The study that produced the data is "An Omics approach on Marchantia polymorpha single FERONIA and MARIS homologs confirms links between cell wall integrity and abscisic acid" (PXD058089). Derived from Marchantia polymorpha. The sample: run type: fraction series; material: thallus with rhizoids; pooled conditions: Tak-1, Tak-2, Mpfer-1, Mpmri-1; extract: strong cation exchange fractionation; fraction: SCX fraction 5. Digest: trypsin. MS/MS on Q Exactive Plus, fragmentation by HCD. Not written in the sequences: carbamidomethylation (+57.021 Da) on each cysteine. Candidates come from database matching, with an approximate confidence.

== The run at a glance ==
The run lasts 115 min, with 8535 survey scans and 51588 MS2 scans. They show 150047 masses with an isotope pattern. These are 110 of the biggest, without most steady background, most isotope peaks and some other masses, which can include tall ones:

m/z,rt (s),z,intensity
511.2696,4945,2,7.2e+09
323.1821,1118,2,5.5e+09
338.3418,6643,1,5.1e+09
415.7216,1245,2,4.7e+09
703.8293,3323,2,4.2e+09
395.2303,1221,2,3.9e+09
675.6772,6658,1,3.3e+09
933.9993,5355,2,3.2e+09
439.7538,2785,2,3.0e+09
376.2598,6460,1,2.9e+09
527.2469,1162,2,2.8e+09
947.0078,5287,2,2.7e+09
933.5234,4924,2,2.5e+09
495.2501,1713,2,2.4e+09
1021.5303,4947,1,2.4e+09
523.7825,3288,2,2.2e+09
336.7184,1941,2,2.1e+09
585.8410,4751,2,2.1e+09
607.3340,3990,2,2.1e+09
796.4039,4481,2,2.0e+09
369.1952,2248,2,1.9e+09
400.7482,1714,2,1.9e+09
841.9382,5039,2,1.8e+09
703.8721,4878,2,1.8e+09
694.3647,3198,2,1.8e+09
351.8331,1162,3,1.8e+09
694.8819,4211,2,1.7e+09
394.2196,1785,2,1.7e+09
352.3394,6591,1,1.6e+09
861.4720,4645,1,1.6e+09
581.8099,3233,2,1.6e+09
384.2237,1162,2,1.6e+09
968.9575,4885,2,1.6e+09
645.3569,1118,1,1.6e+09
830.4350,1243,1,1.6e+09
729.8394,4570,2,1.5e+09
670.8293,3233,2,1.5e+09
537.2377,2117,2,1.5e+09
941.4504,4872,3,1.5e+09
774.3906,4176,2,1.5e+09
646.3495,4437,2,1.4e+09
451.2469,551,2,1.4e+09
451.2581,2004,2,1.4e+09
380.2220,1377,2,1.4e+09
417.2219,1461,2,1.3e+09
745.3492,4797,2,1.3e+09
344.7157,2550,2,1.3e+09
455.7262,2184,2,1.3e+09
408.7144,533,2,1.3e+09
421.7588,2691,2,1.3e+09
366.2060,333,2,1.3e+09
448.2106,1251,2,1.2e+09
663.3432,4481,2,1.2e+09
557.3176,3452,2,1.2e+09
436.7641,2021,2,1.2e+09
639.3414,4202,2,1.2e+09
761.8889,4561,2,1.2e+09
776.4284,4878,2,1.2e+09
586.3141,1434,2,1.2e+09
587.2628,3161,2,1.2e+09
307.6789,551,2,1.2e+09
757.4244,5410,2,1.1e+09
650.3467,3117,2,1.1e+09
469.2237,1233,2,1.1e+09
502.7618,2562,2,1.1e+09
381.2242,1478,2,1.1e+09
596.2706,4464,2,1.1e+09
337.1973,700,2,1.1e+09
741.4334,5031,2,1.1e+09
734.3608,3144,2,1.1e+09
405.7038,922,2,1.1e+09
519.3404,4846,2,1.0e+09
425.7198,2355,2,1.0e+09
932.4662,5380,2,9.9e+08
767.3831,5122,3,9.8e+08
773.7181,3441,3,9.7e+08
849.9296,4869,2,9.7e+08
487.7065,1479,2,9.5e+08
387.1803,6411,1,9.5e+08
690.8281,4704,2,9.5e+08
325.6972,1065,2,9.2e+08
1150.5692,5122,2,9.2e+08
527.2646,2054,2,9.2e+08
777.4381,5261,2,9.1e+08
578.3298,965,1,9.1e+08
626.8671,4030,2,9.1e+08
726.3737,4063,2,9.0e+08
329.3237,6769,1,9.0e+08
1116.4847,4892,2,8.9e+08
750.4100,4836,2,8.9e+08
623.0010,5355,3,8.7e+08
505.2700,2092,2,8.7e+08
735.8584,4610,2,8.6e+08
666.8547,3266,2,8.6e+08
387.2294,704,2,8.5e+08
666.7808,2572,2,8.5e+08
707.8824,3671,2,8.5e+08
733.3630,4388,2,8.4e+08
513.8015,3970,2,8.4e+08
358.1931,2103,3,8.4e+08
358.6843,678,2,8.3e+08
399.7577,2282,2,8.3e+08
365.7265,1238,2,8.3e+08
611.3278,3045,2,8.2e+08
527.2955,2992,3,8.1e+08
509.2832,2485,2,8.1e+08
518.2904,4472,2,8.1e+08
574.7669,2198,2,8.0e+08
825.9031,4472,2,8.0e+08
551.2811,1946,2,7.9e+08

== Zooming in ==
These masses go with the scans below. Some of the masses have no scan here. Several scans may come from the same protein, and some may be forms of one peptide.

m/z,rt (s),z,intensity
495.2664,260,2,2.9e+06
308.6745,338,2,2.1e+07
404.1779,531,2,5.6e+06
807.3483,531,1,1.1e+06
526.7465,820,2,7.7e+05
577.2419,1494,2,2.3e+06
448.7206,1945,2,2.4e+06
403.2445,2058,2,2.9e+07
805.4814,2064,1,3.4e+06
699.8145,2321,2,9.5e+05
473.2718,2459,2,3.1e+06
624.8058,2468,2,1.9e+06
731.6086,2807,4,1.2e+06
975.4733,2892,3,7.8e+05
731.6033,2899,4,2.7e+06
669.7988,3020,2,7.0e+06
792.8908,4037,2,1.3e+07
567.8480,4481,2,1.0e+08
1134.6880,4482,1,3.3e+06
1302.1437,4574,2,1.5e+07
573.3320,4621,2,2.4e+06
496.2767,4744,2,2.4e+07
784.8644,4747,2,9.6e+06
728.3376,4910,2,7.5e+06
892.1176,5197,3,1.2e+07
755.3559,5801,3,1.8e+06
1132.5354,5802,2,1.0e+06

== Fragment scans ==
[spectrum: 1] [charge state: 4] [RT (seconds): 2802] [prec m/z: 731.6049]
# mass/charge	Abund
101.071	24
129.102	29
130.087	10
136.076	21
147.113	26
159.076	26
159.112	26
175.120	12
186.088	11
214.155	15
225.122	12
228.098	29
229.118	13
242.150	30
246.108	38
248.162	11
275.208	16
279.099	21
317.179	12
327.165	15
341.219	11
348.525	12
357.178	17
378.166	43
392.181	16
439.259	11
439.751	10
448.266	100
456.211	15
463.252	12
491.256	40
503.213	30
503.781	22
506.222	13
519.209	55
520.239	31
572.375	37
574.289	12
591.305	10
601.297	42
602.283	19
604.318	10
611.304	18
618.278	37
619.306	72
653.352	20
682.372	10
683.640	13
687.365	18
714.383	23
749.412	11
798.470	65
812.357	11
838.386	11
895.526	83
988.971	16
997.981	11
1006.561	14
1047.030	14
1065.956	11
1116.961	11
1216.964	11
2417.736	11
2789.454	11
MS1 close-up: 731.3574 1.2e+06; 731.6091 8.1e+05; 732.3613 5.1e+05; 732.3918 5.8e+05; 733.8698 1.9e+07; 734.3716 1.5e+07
What each peak is: 147.113: y1 +K, 275.208: y2 +K, 159.112: y4^3 +SI, 572.375: y5 +P, 798.470: y7 +PE, 895.526: y8 +P, 448.266: y8^2, 714.383: y13^2, 1047.030: y20^2, 159.076: b2 +TG, 246.108: b3 +S, 129.102: y1-18, 130.087: y1-17, 439.259: y8-18^2, 439.751: y8-17^2, 1006.561: y9-17, 503.781: y9-17^2, 988.971: y19-17^2, 228.098: b3-18, 327.165: b4-18, 456.211: b5-18, 229.118: internal-VE, 101.071: imm(Q)
Putative peptide: TGSVEAN[+0.9840]GNVDTGHVGTSTDQPPEPSIKK
Confidence in the match: 0.60
Lower-ranked matches: TGSVEANGNVDTGHVGTSTDQPPEPSIKK at M+1, 0.15; TGSVEANGN[+0.9840]VDTGHVGTSTDQPPEPSIKK, 0.10
The 1 Da shift has two readings: isotope or deamidation.

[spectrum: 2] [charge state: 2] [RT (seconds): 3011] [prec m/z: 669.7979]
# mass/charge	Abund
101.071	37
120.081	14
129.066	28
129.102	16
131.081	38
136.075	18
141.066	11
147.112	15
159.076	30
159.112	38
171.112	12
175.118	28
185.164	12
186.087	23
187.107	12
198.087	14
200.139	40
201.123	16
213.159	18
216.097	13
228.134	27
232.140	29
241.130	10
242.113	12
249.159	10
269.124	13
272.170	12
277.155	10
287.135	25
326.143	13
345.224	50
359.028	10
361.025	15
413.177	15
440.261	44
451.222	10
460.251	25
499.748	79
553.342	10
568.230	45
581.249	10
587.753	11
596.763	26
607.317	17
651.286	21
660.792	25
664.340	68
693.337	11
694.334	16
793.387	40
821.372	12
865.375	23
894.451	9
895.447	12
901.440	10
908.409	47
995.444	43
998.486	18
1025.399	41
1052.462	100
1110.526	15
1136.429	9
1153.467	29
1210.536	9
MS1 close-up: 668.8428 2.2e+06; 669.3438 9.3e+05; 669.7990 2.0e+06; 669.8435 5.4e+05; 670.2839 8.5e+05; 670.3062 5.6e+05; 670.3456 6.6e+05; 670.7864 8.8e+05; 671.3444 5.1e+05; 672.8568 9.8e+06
What each peak is: 175.118: y1 +R, 232.140: y2 +G, 345.224: y3 +L, 460.251: y4 +D, 607.317: y5 +F, 664.340: y6 +G, 793.387: y7 +E, 908.409: y8 +D, 995.444: y9 +S, 1052.462: y10 +G, 1210.536: y12 +GT, 129.066: b2 +GA, 186.087: b3 +G, 287.135: b4 +T, 596.763: y12-18^2, 269.124: b4-18, 326.143: b5-18, 413.177: b6-18, 101.071: a2, 660.792: p-18^2, 131.081: internal-GT-28, 141.066: internal-GT-18, 159.076: internal-GT, 171.112: internal-LG, 198.087: internal-GTG-18, 216.097: internal-GTG, 120.081: imm(F)
Putative peptide: GAGTGSDEGFDLGR
Confidence in the match: 0.99
Lower-ranked matches: nothing close

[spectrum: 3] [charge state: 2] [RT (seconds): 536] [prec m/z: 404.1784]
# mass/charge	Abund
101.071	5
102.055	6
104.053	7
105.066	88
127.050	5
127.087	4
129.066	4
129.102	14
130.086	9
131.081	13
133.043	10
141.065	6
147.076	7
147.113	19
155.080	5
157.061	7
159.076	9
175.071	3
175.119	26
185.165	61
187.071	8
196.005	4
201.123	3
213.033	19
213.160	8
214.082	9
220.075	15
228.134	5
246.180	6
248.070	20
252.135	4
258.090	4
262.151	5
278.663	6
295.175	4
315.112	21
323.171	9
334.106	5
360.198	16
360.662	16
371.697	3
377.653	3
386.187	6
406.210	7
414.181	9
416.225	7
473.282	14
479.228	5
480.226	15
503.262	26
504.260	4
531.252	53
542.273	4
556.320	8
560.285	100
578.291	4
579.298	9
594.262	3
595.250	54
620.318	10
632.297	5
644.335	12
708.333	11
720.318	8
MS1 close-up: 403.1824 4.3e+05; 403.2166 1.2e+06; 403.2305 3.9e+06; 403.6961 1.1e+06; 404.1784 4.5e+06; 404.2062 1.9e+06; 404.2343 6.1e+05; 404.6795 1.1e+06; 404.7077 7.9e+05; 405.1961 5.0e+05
What each peak is: 147.113: y1 +K, 246.180: y2 +V, 406.210: y3 +C, 503.262: y4 +P, 252.135: y4^2, 560.285: y5 +G, 720.318: y6 +C, 360.662: y6^2, 248.070: b2 +SC, 129.102: y1-18, 130.086: y1-17, 220.075: a2, 315.112: internal-CGP, 414.181: internal-GPCV, 133.043: imm(C(cam))
Putative peptide: SCGPCVK
Confidence in the match: 0.98
Lower-ranked matches: nothing close

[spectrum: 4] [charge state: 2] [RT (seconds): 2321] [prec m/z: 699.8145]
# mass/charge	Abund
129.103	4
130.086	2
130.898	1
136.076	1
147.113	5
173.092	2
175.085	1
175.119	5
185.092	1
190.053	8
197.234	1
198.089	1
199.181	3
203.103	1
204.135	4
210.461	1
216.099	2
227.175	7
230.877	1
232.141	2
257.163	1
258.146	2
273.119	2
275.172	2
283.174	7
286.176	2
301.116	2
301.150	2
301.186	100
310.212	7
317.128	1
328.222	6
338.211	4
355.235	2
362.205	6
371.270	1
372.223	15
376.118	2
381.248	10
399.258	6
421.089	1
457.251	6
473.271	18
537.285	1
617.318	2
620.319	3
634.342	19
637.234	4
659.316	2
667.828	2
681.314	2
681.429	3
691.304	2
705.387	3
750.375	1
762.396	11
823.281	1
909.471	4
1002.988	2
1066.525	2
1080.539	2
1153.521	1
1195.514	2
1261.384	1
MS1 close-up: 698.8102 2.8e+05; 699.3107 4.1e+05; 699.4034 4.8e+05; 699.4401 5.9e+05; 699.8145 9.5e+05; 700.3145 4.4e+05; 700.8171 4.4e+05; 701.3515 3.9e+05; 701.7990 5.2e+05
What each peak is: 175.119: y1 +R, 537.285: y4 +PQH, 634.342: y5 +P, 705.387: y6 +A, 762.396: y7 +G, 909.471: y8 +F, 1080.539: y10 +GN, 190.053: b1 +[+42.0106]-M[+15.9949], 376.118: b3 +EG, 637.234: b5 +NF, 617.318: y5-17, 691.304: p-17^2
Putative peptide: [+42.0106]-M[+15.9949]EGNFGAPPQHR
Confidence in the match: 0.99
Lower-ranked matches: nothing close

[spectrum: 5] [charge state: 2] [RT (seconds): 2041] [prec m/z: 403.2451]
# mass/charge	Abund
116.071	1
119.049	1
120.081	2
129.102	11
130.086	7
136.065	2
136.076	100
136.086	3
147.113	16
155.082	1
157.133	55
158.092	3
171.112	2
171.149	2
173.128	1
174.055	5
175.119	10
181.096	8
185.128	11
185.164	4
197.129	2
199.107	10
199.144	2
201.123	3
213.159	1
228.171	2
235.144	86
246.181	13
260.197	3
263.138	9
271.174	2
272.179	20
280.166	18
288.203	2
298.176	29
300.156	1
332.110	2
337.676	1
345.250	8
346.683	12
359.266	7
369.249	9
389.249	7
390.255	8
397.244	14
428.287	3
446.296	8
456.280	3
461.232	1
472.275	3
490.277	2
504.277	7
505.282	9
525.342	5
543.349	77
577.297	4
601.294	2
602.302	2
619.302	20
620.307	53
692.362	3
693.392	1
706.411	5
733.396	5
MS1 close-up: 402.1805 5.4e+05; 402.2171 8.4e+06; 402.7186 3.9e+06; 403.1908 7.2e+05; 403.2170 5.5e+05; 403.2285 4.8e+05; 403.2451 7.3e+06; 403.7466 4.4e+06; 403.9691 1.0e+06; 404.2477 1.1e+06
What each peak is: 147.113: y1 +K, 246.181: y2 +V, 345.250: y3 +V, 446.296: y4 +T, 543.349: y5 +P, 272.179: y5^2, 706.411: y6 +Y, 263.138: b2 +VY, 129.102: y1-18, 130.086: y1-17, 228.171: y2-18, 428.287: y4-18, 525.342: y5-18, 235.144: a2, 171.112: internal-PT-28, 171.149: internal-VV-28, 173.128: internal-TV-28, 181.096: internal-PT-18, 199.107: internal-PT, 199.144: internal-VV, 201.123: internal-TV, 280.166: internal-PTV-18, 298.176: internal-PTV, 397.244: internal-PTVV, 136.076: imm(Y)
Putative peptide: VYPTVVK
Confidence in the match: 0.99
Lower-ranked matches: nothing close
Apparently also in the isolation window: ALDDTLR, charge 2, m/z 402.22; its peaks: 175.119: y1, 185.128: b2, 288.203: y2, 300.156: b3, 389.249: y3, 504.277: y4, 619.302: y5

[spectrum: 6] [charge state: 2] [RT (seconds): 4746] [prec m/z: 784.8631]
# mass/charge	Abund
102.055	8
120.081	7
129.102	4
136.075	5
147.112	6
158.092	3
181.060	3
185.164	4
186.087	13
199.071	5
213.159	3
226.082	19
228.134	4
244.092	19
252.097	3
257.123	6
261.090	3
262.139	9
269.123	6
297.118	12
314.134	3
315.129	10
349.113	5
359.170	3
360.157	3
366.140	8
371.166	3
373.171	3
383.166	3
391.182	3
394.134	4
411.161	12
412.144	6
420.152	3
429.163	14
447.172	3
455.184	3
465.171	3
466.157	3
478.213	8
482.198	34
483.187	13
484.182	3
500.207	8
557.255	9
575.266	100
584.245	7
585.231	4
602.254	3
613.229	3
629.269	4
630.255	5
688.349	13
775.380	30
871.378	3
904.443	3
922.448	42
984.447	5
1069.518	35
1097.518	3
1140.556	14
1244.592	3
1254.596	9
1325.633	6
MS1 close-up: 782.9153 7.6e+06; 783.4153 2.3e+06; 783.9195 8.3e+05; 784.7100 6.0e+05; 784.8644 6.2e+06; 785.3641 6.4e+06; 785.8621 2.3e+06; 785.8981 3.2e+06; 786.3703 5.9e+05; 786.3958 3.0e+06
What each peak is: 147.112: y1 +K, 262.139: y2 +D, 391.182: y3 +E, 478.213: y4 +S, 575.266: y5 +P, 688.349: y6 +L, 775.380: y7 +S, 922.448: y8 +F, 1069.518: y9 +F, 1140.556: y10 +A, 1254.596: y11 +N, 1325.633: y12 +A, 244.092: b2 +EN, 315.129: b3 +A, 500.207: b5 +NA, 129.102: y1-18, 373.171: y3-18, 557.255: y5-18, 904.443: y8-18, 226.082: b2-18, 297.118: b3-18, 411.161: b4-18, 412.144: b4-17, 482.198: b5-18, 483.187: b5-17, 629.269: b6-18, 630.255: b6-17, 102.055: a1, 158.092: internal-NA-28, 186.087: internal-NA, 257.123: internal-ANA, 314.134: internal-PSE, 371.166: internal-NANA, 429.163: internal-PSED, 120.081: imm(F)
Putative peptide: ENANAFFSLPSEDK
Confidence in the match: 0.99
Lower-ranked matches: nothing close

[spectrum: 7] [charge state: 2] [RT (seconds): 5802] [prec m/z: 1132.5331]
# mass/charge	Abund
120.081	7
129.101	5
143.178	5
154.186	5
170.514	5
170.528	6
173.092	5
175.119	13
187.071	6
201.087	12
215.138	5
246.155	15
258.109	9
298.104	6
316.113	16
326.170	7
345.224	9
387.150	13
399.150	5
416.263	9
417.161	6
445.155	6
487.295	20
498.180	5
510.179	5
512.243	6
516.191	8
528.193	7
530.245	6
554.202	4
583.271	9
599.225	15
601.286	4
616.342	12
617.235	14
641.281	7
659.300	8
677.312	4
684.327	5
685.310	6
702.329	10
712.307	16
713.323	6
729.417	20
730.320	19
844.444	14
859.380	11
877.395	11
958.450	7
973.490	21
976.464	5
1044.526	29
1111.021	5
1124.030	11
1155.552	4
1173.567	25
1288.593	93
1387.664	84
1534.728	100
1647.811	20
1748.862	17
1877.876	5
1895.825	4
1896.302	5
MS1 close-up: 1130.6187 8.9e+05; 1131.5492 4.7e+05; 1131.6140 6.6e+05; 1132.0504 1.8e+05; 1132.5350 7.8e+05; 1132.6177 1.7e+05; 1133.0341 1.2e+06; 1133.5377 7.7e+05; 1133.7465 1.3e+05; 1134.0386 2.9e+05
What each peak is: 175.119: y1 +R, 246.155: y2 +A, 345.224: y3 +V, 416.263: y4 +A, 487.295: y5 +A, 616.342: y6 +E, 729.417: y7 +L, 844.444: y8 +D, 973.490: y9 +E, 1044.526: y10 +A, 1173.567: y11 +E, 1288.593: y12 +D, 1387.664: y13 +V, 1534.728: y14 +F, 1647.811: y15 +L, 1748.862: y16 +T, 1877.876: y17 +E, 201.087: b2 +AE, 258.109: b3 +G, 387.150: b4 +E, 516.191: b5 +E, 617.235: b6 +T, 730.320: b7 +L, 877.395: b8 +F, 976.464: b9 +V, 1155.552: y11-18, 498.180: b5-18, 599.225: b6-18, 712.307: b7-18, 859.380: b8-18, 958.450: b9-18, 173.092: a2, 702.329: a7, 1124.030: p-17^2, 187.071: internal-EG, 215.138: internal-TL, 298.104: internal-EGE-18, 316.113: internal-EGE, 417.161: internal-GEET, 445.155: internal-EGEE, 120.081: imm(F)
Putative peptide: AEGEETLFVDEAEDLEAAVAR
Confidence in the match: 0.99
Lower-ranked matches: nothing close

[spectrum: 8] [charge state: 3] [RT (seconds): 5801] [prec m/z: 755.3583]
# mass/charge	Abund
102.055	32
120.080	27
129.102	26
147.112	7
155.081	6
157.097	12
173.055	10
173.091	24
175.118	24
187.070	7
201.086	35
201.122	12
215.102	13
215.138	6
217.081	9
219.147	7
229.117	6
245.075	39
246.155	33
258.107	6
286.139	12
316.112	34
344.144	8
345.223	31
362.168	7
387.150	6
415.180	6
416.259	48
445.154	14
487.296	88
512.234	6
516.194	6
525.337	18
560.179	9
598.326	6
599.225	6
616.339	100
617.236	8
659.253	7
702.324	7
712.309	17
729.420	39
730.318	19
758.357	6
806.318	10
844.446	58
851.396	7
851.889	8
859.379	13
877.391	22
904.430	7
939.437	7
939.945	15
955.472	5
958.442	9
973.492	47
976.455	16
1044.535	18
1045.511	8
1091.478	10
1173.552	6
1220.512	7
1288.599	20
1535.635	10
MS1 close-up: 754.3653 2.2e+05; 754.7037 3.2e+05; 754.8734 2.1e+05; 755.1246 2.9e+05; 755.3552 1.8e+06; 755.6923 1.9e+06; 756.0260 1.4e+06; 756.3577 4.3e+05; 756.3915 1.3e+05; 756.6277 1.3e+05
Same neutral mass as scan 7, in a different charge state and at about the same time. Recurring here: scan 7's y5, y6, y7, y8, y9, y10, y11 and y12.
What each peak is: 175.118: y1 +R, 246.155: y2 +A, 345.223: y3 +V, 416.259: y4 +A, 487.296: y5 +A, 616.339: y6 +E, 729.420: y7 +L, 844.446: y8 +D, 973.492: y9 +E, 1044.535: y10 +A, 1173.552: y11 +E, 1288.599: y12 +D, 201.086: b2 +AE, 258.107: b3 +G, 387.150: b4 +E, 516.194: b5 +E, 617.236: b6 +T, 730.318: b7 +L, 877.391: b8 +F, 976.455: b9 +V, 1091.478: b10 +D, 1220.512: b11 +E, 1535.635: b14 +AED, 598.326: y6-18, 955.472: y9-18, 599.225: b6-18, 712.309: b7-18, 859.379: b8-18, 958.442: b9-18, 173.091: a2, 702.324: a7, 187.070: internal-EG, 201.122: internal-DL-28, 215.102: internal-VD, 215.138: internal-TL, 217.081: internal-DE-28, 229.117: internal-DL, 245.075: internal-DE, 316.112: internal-EGE, 344.144: internal-VDE, 362.168: internal-FVD, 415.180: internal-VDEA, 445.154: internal-EGEE, 102.055: imm(E), 120.080: imm(F)
Putative peptide: AEGEETLFVDEAEDLEAAVAR
Confidence in the match: 0.99
Lower-ranked matches: nothing close

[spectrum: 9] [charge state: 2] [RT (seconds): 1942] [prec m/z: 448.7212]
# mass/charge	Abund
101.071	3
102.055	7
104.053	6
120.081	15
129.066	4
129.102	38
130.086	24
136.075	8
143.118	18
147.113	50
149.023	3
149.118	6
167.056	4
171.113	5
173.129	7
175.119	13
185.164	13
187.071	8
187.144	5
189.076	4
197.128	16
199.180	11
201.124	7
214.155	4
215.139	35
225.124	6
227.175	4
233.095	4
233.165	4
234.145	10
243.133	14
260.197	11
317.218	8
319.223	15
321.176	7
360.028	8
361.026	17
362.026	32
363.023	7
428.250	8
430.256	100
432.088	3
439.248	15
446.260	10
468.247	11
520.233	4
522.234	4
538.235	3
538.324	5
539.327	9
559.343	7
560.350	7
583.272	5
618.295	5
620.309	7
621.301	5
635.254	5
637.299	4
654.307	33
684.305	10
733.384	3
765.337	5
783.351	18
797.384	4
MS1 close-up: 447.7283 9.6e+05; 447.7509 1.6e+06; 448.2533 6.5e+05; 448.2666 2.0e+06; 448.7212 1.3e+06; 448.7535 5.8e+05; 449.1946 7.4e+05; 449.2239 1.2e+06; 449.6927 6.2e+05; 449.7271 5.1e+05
What each peak is: 147.113: y1 +K, 234.145: y2 +S, 321.176: y3 +S, 468.247: y4 +F, 583.272: y5 +D, 654.307: y6 +A, 783.351: y7 +E, 243.133: b2 +LE, 129.102: y1-18, 130.086: y1-17, 765.337: y7-18, 225.124: b2-18, 215.139: a2, 102.055: imm(E), 120.081: imm(F)
Putative peptide: LEADFSSK
Confidence in the match: 0.99
Lower-ranked matches: nothing close

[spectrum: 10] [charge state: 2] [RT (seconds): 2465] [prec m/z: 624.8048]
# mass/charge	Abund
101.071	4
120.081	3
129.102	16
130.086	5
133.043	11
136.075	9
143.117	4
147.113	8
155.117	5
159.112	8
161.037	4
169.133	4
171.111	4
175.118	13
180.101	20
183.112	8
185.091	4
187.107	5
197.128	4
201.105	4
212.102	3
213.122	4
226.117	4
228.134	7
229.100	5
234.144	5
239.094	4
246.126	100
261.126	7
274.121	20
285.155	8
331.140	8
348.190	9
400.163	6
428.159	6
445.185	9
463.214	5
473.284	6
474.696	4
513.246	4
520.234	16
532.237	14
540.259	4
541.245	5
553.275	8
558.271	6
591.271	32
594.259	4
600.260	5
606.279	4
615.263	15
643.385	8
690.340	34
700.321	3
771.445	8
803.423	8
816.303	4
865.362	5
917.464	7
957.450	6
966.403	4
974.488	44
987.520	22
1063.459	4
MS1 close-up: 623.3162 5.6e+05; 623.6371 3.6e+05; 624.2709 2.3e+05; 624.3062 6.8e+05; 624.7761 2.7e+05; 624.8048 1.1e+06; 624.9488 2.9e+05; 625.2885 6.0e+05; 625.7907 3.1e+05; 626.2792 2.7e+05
What each peak is: 147.113: y1 +K, 234.144: y2 +S, 348.190: y3 +N, 463.214: y4 +D, 520.234: y5 +G, 591.271: y6 +A, 690.340: y7 +V, 803.423: y8 +I, 917.464: y9 +N, 974.488: y10 +G, 274.121: b2 +CI, 331.140: b3 +G, 445.185: b4 +N, 558.271: b5 +I, 129.102: y1-18, 130.086: y1-17, 428.159: b4-17, 540.259: b5-18, 541.245: b5-17, 133.043: a1, 246.126: a2, 143.117: internal-IG-28, 171.111: internal-IG, 228.134: internal-NI, 285.155: internal-IGN
Putative peptide: CIGNIVAGDNSK at M+1
Confidence in the match: 0.99
Lower-ranked matches: nothing close

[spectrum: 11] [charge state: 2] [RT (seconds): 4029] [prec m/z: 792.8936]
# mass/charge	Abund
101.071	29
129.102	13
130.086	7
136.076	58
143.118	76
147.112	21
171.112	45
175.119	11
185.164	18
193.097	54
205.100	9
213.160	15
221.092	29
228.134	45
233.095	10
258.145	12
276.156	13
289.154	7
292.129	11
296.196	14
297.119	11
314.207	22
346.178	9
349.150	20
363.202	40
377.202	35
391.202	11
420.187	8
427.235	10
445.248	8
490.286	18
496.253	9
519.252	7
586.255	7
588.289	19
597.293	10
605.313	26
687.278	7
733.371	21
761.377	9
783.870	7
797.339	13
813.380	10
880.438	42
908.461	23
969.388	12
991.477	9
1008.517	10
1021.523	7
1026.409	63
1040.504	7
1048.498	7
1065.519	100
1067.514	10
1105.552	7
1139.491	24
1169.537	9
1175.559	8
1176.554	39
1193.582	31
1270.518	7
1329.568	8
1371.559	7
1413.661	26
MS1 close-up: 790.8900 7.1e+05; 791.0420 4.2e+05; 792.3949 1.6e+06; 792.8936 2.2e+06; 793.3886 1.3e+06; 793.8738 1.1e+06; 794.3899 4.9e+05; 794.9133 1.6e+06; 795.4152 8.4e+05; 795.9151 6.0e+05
What each peak is: 147.112: y1 +K, 276.156: y2 +E, 377.202: y3 +T, 490.286: y4 +L, 605.313: y5 +D, 733.371: y6 +Q, 880.438: y7 +F, 1065.519: y9 +GQ, 1193.582: y10 +Q, 597.293: y10^2, 1413.661: y12 +GY, 171.112: b2 +AV, 228.134: b3 +G, 519.252: b5 +YQ, 129.102: y1-18, 130.086: y1-17, 258.145: y2-18, 588.289: y5-17, 991.477: y8-17, 1048.498: y9-17, 1175.559: y10-18, 1176.554: y10-17, 143.118: a2, 783.870: p-17^2, 193.097: internal-GY-28, 221.092: internal-GY, 292.129: internal-YQ, 349.150: internal-GYQ, 101.071: imm(Q), 136.076: imm(Y)
Putative peptide: AVGYQGQFQDLTEK at M+1
Confidence in the match: 0.99
Lower-ranked matches: nothing close

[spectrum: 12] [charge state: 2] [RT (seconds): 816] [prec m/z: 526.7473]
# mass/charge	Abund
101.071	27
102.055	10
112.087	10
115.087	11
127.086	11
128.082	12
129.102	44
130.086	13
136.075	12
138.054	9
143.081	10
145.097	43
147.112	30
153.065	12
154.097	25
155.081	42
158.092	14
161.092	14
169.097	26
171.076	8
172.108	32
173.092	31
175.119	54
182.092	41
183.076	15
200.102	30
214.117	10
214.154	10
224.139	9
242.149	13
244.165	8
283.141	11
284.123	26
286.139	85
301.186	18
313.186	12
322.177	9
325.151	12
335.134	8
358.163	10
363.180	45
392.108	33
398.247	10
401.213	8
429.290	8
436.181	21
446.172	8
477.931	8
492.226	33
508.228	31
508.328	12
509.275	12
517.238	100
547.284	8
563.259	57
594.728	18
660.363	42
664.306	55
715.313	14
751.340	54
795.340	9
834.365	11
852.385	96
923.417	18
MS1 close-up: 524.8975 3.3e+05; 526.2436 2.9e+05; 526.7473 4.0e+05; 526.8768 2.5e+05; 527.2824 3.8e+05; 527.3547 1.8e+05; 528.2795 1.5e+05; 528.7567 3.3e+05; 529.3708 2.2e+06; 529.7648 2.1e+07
What each peak is: 175.119: y1 +R, 363.180: y3 +GM, 492.226: y4 +E, 563.259: y5 +A, 664.306: y6 +T, 751.340: y7 +S, 852.385: y8 +T, 923.417: y9 +A, 200.102: b2 +QA, 158.092: y1-17, 182.092: b2-18, 183.076: b2-17, 283.141: b3-18, 284.123: b3-17, 101.071: a1, 172.108: a2, 517.238: p-18^2, 145.097: internal-AT-28, 155.081: internal-AT-18, 173.092: internal-AT, 102.055: imm(E), 112.087: imm(R-17)
Putative peptide: QATSTAEGMR at M+1
Confidence in the match: 0.99
Lower-ranked matches: nothing close

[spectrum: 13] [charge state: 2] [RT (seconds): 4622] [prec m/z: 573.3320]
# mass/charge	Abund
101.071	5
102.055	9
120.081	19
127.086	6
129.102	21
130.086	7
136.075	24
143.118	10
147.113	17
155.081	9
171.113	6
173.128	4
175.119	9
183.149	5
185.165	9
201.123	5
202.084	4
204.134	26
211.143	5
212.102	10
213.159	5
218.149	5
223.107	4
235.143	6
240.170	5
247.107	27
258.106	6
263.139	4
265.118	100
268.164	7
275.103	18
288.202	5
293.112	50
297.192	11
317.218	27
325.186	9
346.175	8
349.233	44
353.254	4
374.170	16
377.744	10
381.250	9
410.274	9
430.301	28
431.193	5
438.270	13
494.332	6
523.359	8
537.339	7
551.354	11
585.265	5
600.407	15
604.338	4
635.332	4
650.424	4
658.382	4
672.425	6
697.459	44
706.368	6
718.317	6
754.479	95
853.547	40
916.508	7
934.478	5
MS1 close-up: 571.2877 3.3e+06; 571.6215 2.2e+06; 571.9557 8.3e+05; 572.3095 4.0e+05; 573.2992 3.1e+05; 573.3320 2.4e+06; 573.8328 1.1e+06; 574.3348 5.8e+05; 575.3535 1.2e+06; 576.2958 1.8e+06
What each peak is: 147.113: y1 +K, 204.134: y2 +G, 317.218: y3 +L, 430.301: y4 +I, 600.407: y6 +GI, 697.459: y7 +P, 349.233: y7^2, 754.479: y8 +G, 377.744: y8^2, 853.547: y9 +V, 293.112: b2 +EY, 129.102: y1-18, 130.086: y1-17, 275.103: b2-18, 374.170: b3-18, 431.193: b4-18, 585.265: b6-18, 102.055: a1, 265.118: a2, 127.086: internal-GP-28, 143.118: internal-GI-28, 155.081: internal-GP, 171.113: internal-GI, 212.102: internal-GPG, 235.143: internal-YV-28, 263.139: internal-YV, 268.164: internal-PGI, 325.186: internal-GPGI, 381.250: internal-PGII, 494.332: internal-PGIIL, 551.354: internal-PGIILG, 136.075: imm(Y)
Putative peptide: EYVGPGIILGK
Confidence in the match: 0.99
Lower-ranked matches: nothing close

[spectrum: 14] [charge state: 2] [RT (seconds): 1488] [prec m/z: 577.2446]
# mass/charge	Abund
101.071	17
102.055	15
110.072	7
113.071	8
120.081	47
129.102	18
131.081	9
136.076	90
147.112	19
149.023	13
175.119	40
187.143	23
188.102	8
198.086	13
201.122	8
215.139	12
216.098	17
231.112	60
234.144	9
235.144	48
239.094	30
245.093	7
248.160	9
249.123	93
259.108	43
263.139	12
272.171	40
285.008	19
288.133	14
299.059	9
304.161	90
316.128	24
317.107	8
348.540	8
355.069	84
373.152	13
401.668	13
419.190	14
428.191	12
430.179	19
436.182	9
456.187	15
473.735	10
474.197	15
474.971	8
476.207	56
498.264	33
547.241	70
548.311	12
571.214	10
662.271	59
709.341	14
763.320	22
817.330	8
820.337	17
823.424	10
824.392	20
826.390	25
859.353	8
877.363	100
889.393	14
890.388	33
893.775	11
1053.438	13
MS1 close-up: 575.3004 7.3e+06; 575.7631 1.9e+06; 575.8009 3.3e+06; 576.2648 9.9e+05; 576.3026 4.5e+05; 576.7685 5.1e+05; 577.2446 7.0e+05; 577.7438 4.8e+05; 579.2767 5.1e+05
What each peak is: 175.119: y1 +R, 304.161: y2 +E, 419.190: y3 +D, 476.207: y4 +G, 547.241: y5 +A, 662.271: y6 +D, 763.320: y7 +T, 820.337: y8 +G, 877.363: y9 +G, 401.668: y8-18^2, 859.353: y9-18, 430.179: y9-18^2, 259.108: b2-18, 316.128: b3-18, 373.152: b4-18, 474.197: b5-18, 102.055: a1, 249.123: a2, 198.086: internal-GGT-18, 216.098: internal-GGT, 120.081: imm(F)
Putative peptide: EFGGTDAGDER
Confidence in the match: 0.90
Lower-ranked matches: nothing close

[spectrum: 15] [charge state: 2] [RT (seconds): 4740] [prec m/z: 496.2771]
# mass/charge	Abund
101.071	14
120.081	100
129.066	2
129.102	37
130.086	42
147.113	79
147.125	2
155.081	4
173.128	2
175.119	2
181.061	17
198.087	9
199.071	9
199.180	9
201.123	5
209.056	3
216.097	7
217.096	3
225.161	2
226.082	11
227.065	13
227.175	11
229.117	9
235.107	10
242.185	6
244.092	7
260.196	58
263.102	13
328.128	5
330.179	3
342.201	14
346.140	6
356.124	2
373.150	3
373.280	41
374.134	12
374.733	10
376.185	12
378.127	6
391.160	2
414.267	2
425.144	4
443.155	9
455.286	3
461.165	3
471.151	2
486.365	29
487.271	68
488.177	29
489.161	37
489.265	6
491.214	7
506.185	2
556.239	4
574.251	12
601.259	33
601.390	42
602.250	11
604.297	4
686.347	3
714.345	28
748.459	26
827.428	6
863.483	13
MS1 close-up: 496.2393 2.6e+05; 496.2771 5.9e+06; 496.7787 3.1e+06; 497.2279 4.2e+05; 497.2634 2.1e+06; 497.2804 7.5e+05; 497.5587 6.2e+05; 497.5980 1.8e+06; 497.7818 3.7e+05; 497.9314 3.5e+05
What each peak is: 147.113: y1 +K, 260.196: y2 +L, 373.280: y3 +L, 486.365: y4 +I, 601.390: y5 +D, 748.459: y6 +F, 374.733: y6^2, 863.483: y7 +D, 244.092: b2 +QD, 391.160: b3 +F, 506.185: b4 +D, 129.102: y1-18, 130.086: y1-17, 242.185: y2-18, 226.082: b2-18, 227.065: b2-17, 373.150: b3-18, 374.134: b3-17, 488.177: b4-18, 489.161: b4-17, 601.259: b5-18, 602.250: b5-17, 714.345: b6-18, 827.428: b7-18, 101.071: a1, 216.097: a2, 487.271: p-18^2, 199.180: internal-IL-28, 201.123: internal-DI-28, 227.175: internal-IL, 229.117: internal-DI, 235.107: internal-DF-28, 263.102: internal-DF, 342.201: internal-DIL, 376.185: internal-FDI, 378.127: internal-DFD, 455.286: internal-DILL, 491.214: internal-DFDI, 120.081: imm(F)
Putative peptide: QDFDILLK
Confidence in the match: 0.99
Lower-ranked matches: nothing close

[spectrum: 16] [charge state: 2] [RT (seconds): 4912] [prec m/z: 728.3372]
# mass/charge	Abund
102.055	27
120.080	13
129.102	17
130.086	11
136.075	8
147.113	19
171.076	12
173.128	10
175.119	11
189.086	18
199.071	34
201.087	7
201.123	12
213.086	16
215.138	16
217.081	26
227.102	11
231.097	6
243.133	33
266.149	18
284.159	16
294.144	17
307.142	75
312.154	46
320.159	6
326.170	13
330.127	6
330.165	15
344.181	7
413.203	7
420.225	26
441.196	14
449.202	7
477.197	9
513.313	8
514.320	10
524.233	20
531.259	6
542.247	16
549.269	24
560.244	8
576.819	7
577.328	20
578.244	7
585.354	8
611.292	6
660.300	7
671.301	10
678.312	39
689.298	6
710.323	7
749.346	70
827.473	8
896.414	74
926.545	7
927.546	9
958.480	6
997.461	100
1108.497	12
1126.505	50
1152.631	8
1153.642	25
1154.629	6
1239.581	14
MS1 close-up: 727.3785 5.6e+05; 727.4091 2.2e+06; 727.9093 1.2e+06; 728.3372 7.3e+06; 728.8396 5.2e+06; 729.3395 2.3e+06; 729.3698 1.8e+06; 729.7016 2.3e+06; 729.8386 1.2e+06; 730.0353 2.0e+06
What each peak is: 147.113: y1 +K, 307.142: y2 +C, 420.225: y3 +I, 549.269: y4 +E, 678.312: y5 +E, 749.346: y6 +A, 896.414: y7 +F, 997.461: y8 +T, 1126.505: y9 +E, 1239.581: y10 +L, 217.081: b2 +ES, 330.165: b3 +L, 129.102: y1-18, 130.086: y1-17, 531.259: y4-18, 660.300: y5-18, 1108.497: y9-18, 611.292: y10-18^2, 199.071: b2-18, 312.154: b3-18, 441.196: b4-18, 542.247: b5-18, 102.055: a1, 189.086: a2, 173.128: internal-SL-28, 201.087: internal-AE, 201.123: internal-SL, 213.086: internal-ET-18, 215.138: internal-LE-28, 231.097: internal-ET, 243.133: internal-LE, 320.159: internal-TFA, 326.170: internal-LET-18, 330.127: internal-AEE, 344.181: internal-LET, 449.202: internal-ETFA, 477.197: internal-FAEE, 120.080: imm(F)
Putative peptide: ESLETFAEEICK
Confidence in the match: 0.99
Lower-ranked matches: nothing close

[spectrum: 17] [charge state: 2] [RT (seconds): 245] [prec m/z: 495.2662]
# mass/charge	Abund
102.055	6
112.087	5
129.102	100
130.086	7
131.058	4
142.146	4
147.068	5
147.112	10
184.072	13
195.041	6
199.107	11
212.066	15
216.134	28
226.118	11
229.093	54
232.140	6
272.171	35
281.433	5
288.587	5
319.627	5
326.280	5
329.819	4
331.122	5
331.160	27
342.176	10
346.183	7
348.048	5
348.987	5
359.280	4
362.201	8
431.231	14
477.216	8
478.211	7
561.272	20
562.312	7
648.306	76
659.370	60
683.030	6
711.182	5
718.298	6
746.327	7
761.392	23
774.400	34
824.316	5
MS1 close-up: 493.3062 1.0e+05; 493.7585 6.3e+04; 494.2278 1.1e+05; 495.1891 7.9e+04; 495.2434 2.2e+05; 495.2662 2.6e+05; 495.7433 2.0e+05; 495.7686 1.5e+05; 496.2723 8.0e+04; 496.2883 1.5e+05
What each peak is: 147.112: y1 +K, 362.201: y4 +SGA, 659.370: y7 +PTV, 774.400: y8 +D, 216.134: b2 +SK, 331.160: b3 +D, 129.102: y1-18, 130.086: y1-17, 199.107: b2-17
Putative peptide: SKDPTVSGAK
Confidence in the match: 0.90
Lower-ranked matches: nothing close
Apparently also in the isolation window: NNISSQNGR, charge 2, m/z 495.24; its peaks: 229.093: b2, 232.140: y2, 342.176: b3, 346.183: y3, 561.272: y5, 648.306: y6, 761.392: y7

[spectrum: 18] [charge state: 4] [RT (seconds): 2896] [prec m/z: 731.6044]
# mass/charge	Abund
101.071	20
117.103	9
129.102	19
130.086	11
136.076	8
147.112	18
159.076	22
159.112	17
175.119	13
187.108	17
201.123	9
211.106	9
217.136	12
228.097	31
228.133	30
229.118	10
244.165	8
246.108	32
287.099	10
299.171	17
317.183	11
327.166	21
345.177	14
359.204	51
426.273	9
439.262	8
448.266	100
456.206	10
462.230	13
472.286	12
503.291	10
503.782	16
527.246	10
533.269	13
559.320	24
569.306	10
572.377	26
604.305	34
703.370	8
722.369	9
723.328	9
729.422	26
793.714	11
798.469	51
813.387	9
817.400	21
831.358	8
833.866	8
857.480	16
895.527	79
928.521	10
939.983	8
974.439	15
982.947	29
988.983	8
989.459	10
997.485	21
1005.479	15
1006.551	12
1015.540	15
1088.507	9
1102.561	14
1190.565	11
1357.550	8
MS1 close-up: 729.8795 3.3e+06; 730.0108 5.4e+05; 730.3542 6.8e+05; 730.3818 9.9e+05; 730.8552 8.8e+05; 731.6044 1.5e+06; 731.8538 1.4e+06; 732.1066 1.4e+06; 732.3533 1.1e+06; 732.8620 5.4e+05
What each peak is: 147.112: y1 +K, 159.112: y4^3 +SIK, 572.377: y5 +P, 798.469: y7 +PE, 895.527: y8 +P, 448.266: y8^2, 939.983: y18^2, 997.485: y19^2 +D, 793.714: y23^3, 817.400: y24^3 +A, 159.076: b2 +TG, 246.108: b3 +S, 345.177: b4 +V, 831.358: b9, 129.102: y1-18, 130.086: y1-17, 439.262: y8-18^2, 1006.551: y9-17, 503.291: y9-18^2, 503.782: y9-17^2, 988.983: y19-17^2, 228.097: b3-18, 327.166: b4-18, 456.206: b5-18, 527.246: b6-18, 833.866: b18-18^2, 317.183: a4, 187.108: internal-SV, 201.123: internal-SI, 211.106: internal-VE-18, 229.118: internal-VE, 287.099: internal-N[+0.9840]GN, 426.273: internal-PSIK, 101.071: imm(Q)
Putative peptide: TGSVEAN[+0.9840]GNVDTGHVGTSTDQPPEPSIKK
Confidence in the match: 0.70
Lower-ranked matches: TGSVEANGN[+0.9840]VDTGHVGTSTDQPPEPSIKK, 0.15
Same sequence; the site is what is uncertain.

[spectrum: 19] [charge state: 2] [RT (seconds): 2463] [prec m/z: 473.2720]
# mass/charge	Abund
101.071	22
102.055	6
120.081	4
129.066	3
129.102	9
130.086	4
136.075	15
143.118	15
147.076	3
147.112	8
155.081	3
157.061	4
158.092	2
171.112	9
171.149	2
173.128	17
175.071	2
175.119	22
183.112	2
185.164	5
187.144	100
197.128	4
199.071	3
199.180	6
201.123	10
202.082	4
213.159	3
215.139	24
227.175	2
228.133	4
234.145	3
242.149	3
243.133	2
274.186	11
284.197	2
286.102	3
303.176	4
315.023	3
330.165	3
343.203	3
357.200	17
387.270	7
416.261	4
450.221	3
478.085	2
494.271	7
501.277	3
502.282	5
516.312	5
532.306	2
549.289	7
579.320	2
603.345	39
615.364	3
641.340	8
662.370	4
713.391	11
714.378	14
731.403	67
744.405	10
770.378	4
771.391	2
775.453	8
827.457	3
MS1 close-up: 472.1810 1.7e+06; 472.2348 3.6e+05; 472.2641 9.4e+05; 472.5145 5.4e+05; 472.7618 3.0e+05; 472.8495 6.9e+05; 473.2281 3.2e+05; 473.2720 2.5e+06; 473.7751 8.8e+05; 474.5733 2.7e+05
What each peak is: 175.119: y1 +R, 274.186: y2 +V, 387.270: y3 +I, 516.312: y4 +E, 603.345: y5 +S, 731.403: y6 +Q, 215.139: b2 +TL, 158.092: y1-17, 713.391: y6-18, 714.378: y6-17, 357.200: y6-18^2, 827.457: y7-17, 197.128: b2-18, 187.144: a2, 185.164: internal-IV-28, 213.159: internal-IV, 242.149: internal-LQ, 243.133: internal-EI, 330.165: internal-SEI, 101.071: imm(Q), 102.055: imm(E)
Putative peptide: TLQSEIVR
Confidence in the match: 0.99
Lower-ranked matches: nothing close

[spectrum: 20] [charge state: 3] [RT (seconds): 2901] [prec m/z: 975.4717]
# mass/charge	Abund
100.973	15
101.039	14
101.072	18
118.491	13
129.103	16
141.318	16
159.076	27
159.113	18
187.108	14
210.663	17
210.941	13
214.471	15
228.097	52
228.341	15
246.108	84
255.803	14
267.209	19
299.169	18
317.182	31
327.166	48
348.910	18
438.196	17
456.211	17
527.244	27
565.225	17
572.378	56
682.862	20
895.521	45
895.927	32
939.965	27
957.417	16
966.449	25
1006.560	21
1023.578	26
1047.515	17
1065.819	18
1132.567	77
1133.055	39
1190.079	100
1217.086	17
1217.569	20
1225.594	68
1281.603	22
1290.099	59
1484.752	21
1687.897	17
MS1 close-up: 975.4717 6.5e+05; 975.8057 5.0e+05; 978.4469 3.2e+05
What each peak is: 572.378: y5, 895.521: y8 +PPE, 1023.578: y9 +Q, 1484.752: y14, 939.965: y18^2, 1132.567: y22^2, 1190.079: y23^2 +N[+0.9840], 1225.594: y24^2 +A, 1290.099: y25^2 +E, 159.076: b2 +TG, 246.108: b3 +S, 129.103: y1-18, 1006.560: y9-17, 1217.086: y24-17^2, 1281.603: y25-17^2, 228.097: b3-18, 327.166: b4-18, 456.211: b5-18, 527.244: b6-18, 159.113: internal-SV-28, 187.108: internal-SV, 438.196: internal-DQPP, 101.072: imm(Q)
Putative peptide: TGSVEAN[+0.9840]GNVDTGHVGTSTDQPPEPSIKK at M+1
Confidence in the match: 0.75
Lower-ranked matches: TGSVEANGN[+0.9840]VDTGHVGTSTDQPPEPSIKK at M+1, 0.15

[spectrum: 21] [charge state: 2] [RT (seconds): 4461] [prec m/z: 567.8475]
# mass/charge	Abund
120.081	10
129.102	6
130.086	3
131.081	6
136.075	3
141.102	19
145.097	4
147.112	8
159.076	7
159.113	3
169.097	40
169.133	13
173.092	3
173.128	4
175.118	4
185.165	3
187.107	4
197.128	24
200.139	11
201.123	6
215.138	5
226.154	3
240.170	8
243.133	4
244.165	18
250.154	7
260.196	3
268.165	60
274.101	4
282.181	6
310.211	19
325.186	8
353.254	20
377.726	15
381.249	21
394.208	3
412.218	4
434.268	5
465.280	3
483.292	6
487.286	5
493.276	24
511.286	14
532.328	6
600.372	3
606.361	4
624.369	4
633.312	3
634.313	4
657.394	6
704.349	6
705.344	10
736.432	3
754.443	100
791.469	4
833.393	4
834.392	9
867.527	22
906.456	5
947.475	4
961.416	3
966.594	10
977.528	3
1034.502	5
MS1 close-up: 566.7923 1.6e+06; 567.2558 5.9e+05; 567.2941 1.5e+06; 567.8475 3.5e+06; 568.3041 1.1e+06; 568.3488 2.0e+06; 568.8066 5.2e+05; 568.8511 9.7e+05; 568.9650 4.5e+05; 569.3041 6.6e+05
What each peak is: 147.112: y1 +K, 244.165: y2 +P, 487.286: y5 +GSV, 600.372: y6 +I, 657.394: y7 +G, 754.443: y8 +P, 377.726: y8^2, 867.527: y9 +L, 434.268: y9^2, 966.594: y10 +V, 532.328: y11^2 +P, 169.097: b2 +AP, 268.165: b3 +V, 381.249: b4 +L, 129.102: y1-18, 130.086: y1-17, 226.154: y2-18, 736.432: y8-18, 250.154: b3-18, 141.102: a2, 240.170: a3, 353.254: a4, 159.113: internal-SV-28, 169.133: internal-PV-28, 187.107: internal-SV, 197.128: internal-PV, 310.211: internal-PVL, 325.186: internal-PGIG, 412.218: internal-PGIGS, 511.286: internal-PGIGSV
Putative peptide: APVLPGIGSVPK
Confidence in the match: 0.99
Lower-ranked matches: nothing close

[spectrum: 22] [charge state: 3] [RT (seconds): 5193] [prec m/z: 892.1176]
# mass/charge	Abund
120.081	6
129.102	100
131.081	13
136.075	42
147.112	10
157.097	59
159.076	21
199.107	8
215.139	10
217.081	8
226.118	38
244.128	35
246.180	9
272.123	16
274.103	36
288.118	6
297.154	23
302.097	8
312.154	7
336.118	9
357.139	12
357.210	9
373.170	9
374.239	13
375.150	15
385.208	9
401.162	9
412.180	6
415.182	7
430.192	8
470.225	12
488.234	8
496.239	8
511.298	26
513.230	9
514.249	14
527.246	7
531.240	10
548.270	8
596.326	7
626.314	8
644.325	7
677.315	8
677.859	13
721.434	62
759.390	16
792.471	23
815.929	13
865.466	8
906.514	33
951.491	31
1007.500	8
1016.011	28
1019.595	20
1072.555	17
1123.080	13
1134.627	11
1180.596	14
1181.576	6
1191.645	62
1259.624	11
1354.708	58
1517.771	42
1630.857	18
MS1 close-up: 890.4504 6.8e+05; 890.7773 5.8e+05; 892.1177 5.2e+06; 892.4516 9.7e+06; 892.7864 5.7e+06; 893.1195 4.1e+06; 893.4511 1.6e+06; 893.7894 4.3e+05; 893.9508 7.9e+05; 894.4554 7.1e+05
What each peak is: 147.112: y1 +K, 246.180: y2 +V, 374.239: y3 +Q, 511.298: y4 +H, 721.434: y6 +PI, 792.471: y7 +A, 906.514: y8 +N, 1019.595: y9 +I, 1134.627: y10 +D, 1191.645: y11 +G, 596.326: y11^2, 1354.708: y12 +Y, 677.859: y12^2, 1517.771: y13 +Y, 759.390: y13^2, 1630.857: y14 +L, 815.929: y14^2, 865.466: y15^2 +V, 951.491: y17^2 +GD, 1016.011: y18^2 +E, 1072.555: y19^2 +L, 1123.080: y20^2 +T, 1180.596: y21^2 +D, 1259.624: y23^2 +SA, 157.097: b2 +GV, 244.128: b3 +S, 430.192: b5 +AD, 531.240: b6 +T, 644.325: b7 +L, 357.210: y3-17, 1007.500: y18-17^2, 226.118: b3-18, 297.154: b4-18, 412.180: b5-18, 513.230: b6-18, 626.314: b7-18, 129.102: a2, 131.081: internal-SA-28, 159.076: internal-SA, 215.139: internal-TL, 217.081: internal-DT, 272.123: internal-GDV, 274.103: internal-SAD, 288.118: internal-ADT, 302.097: internal-EGD, 336.118: internal-YGD, 373.170: internal-VSAD, 375.150: internal-SADT, 385.208: internal-GDVL, 415.182: internal-LEGD, 136.075: imm(Y)
Putative peptide: GVSADTLEGDVLYYGDINAPIHQVK
Confidence in the match: 0.99
Lower-ranked matches: nothing close

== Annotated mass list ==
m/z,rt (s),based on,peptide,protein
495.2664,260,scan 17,SKDPTVSGAK,Mur ligase central domain-containing protein (A0AAF6BJD8)
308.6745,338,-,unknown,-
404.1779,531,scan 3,SCGPCVK,Thioredoxin domain-containing protein (A0AAF6B3M6)
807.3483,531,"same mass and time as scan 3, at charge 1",SCGPCVK,Thioredoxin domain-containing protein (A0AAF6B3M6)
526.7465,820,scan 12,QATSTAEGMR at M+1,Uncharacterized protein (A0A2R6X7U4)
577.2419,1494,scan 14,EFGGTDAGDER,Uncharacterized protein (A0A2R6X7U4)
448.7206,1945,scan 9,LEADFSSK,Uncharacterized protein (A0A2R6X7U4)
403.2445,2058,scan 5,VYPTVVK,Thioredoxin domain-containing protein (A0AAF6B3M6)
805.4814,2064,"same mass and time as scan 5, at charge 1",VYPTVVK,Thioredoxin domain-containing protein (A0AAF6B3M6)
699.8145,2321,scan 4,[+42.0106]-M[+15.9949]EGNFGAPPQHR,Importin subunit alpha (A0A176WBE4)
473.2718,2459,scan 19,TLQSEIVR,Uncharacterized protein (A0A2R6X7U4)
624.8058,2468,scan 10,CIGNIVAGDNSK at M+1,Importin subunit alpha (A0A176WBE4)
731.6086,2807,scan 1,TGSVEAN[+0.9840]GNVDTGHVGTSTDQPPEPSIKK (uncertain),Uncharacterized protein (A0A2R6X7U4)
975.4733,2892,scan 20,TGSVEAN[+0.9840]GNVDTGHVGTSTDQPPEPSIKK at M+1 (uncertain),Uncharacterized protein (A0A2R6X7U4)
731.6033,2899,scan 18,TGSVEAN[+0.9840]GNVDTGHVGTSTDQPPEPSIKK (site uncertain),Uncharacterized protein (A0A2R6X7U4)
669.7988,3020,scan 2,GAGTGSDEGFDLGR,Mur ligase central domain-containing protein (A0AAF6BJD8)
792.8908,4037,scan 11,AVGYQGQFQDLTEK at M+1,Fe2OG dioxygenase domain-containing protein (A0AAF6BMA5)
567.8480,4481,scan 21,APVLPGIGSVPK,Thioredoxin domain-containing protein (A0AAF6B3M6)
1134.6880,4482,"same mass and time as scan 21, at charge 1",APVLPGIGSVPK,Thioredoxin domain-containing protein (A0AAF6B3M6)
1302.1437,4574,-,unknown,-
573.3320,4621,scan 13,EYVGPGIILGK,Importin subunit alpha (A0A176WBE4)
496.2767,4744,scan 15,QDFDILLK,Thioredoxin domain-containing protein (A0AAF6B3M6)
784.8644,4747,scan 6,ENANAFFSLPSEDK,Fe2OG dioxygenase domain-containing protein (A0AAF6BMA5)
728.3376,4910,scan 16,ESLETFAEEICK,Fe2OG dioxygenase domain-containing protein (A0AAF6BMA5)
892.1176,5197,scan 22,GVSADTLEGDVLYYGDINAPIHQVK,Thioredoxin domain-containing protein (A0AAF6B3M6)
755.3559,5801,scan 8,AEGEETLFVDEAEDLEAAVAR,Mur ligase central domain-containing protein (A0AAF6BJD8)
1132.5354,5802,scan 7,AEGEETLFVDEAEDLEAAVAR,Mur ligase central domain-containing protein (A0AAF6BJD8)

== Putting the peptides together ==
- Scans 1, 9, 12, 14, 18, 19 and 20: 5 peptides of Uncharacterized protein (MARPO_0031s0138, A0A2R6X7U4). These scans cover residues 147-154, 259-269, 706-713, 941-969 and 1055-1064 of its 1393 residues.
- Scans 2, 7, 8 and 17: 3 peptides of Mur ligase central domain-containing protein (Mp_5g17540, A0AAF6BJD8). These scans cover residues 80-93, 325-334 and 512-532 of its 567 residues.
- Scans 3, 5, 15, 21 and 22: 5 peptides of Thioredoxin domain-containing protein (Mp_3g22510, A0AAF6B3M6). These scans cover residues 89-100, 195-219, 222-229 and 246-259 of its 330 residues.
- Scans 4, 10 and 13: 3 peptides of Importin subunit alpha (AXG93_3902s1070, A0A176WBE4). These scans cover residues 1-12, 96-106 and 332-343 of its 560 residues.
- Scans 6, 11 and 16: 3 peptides of Fe2OG dioxygenase domain-containing protein (Mp_6g01130, A0AAF6BMA5). These scans cover residues 101-114, 128-141 and 175-186 of its 402 residues.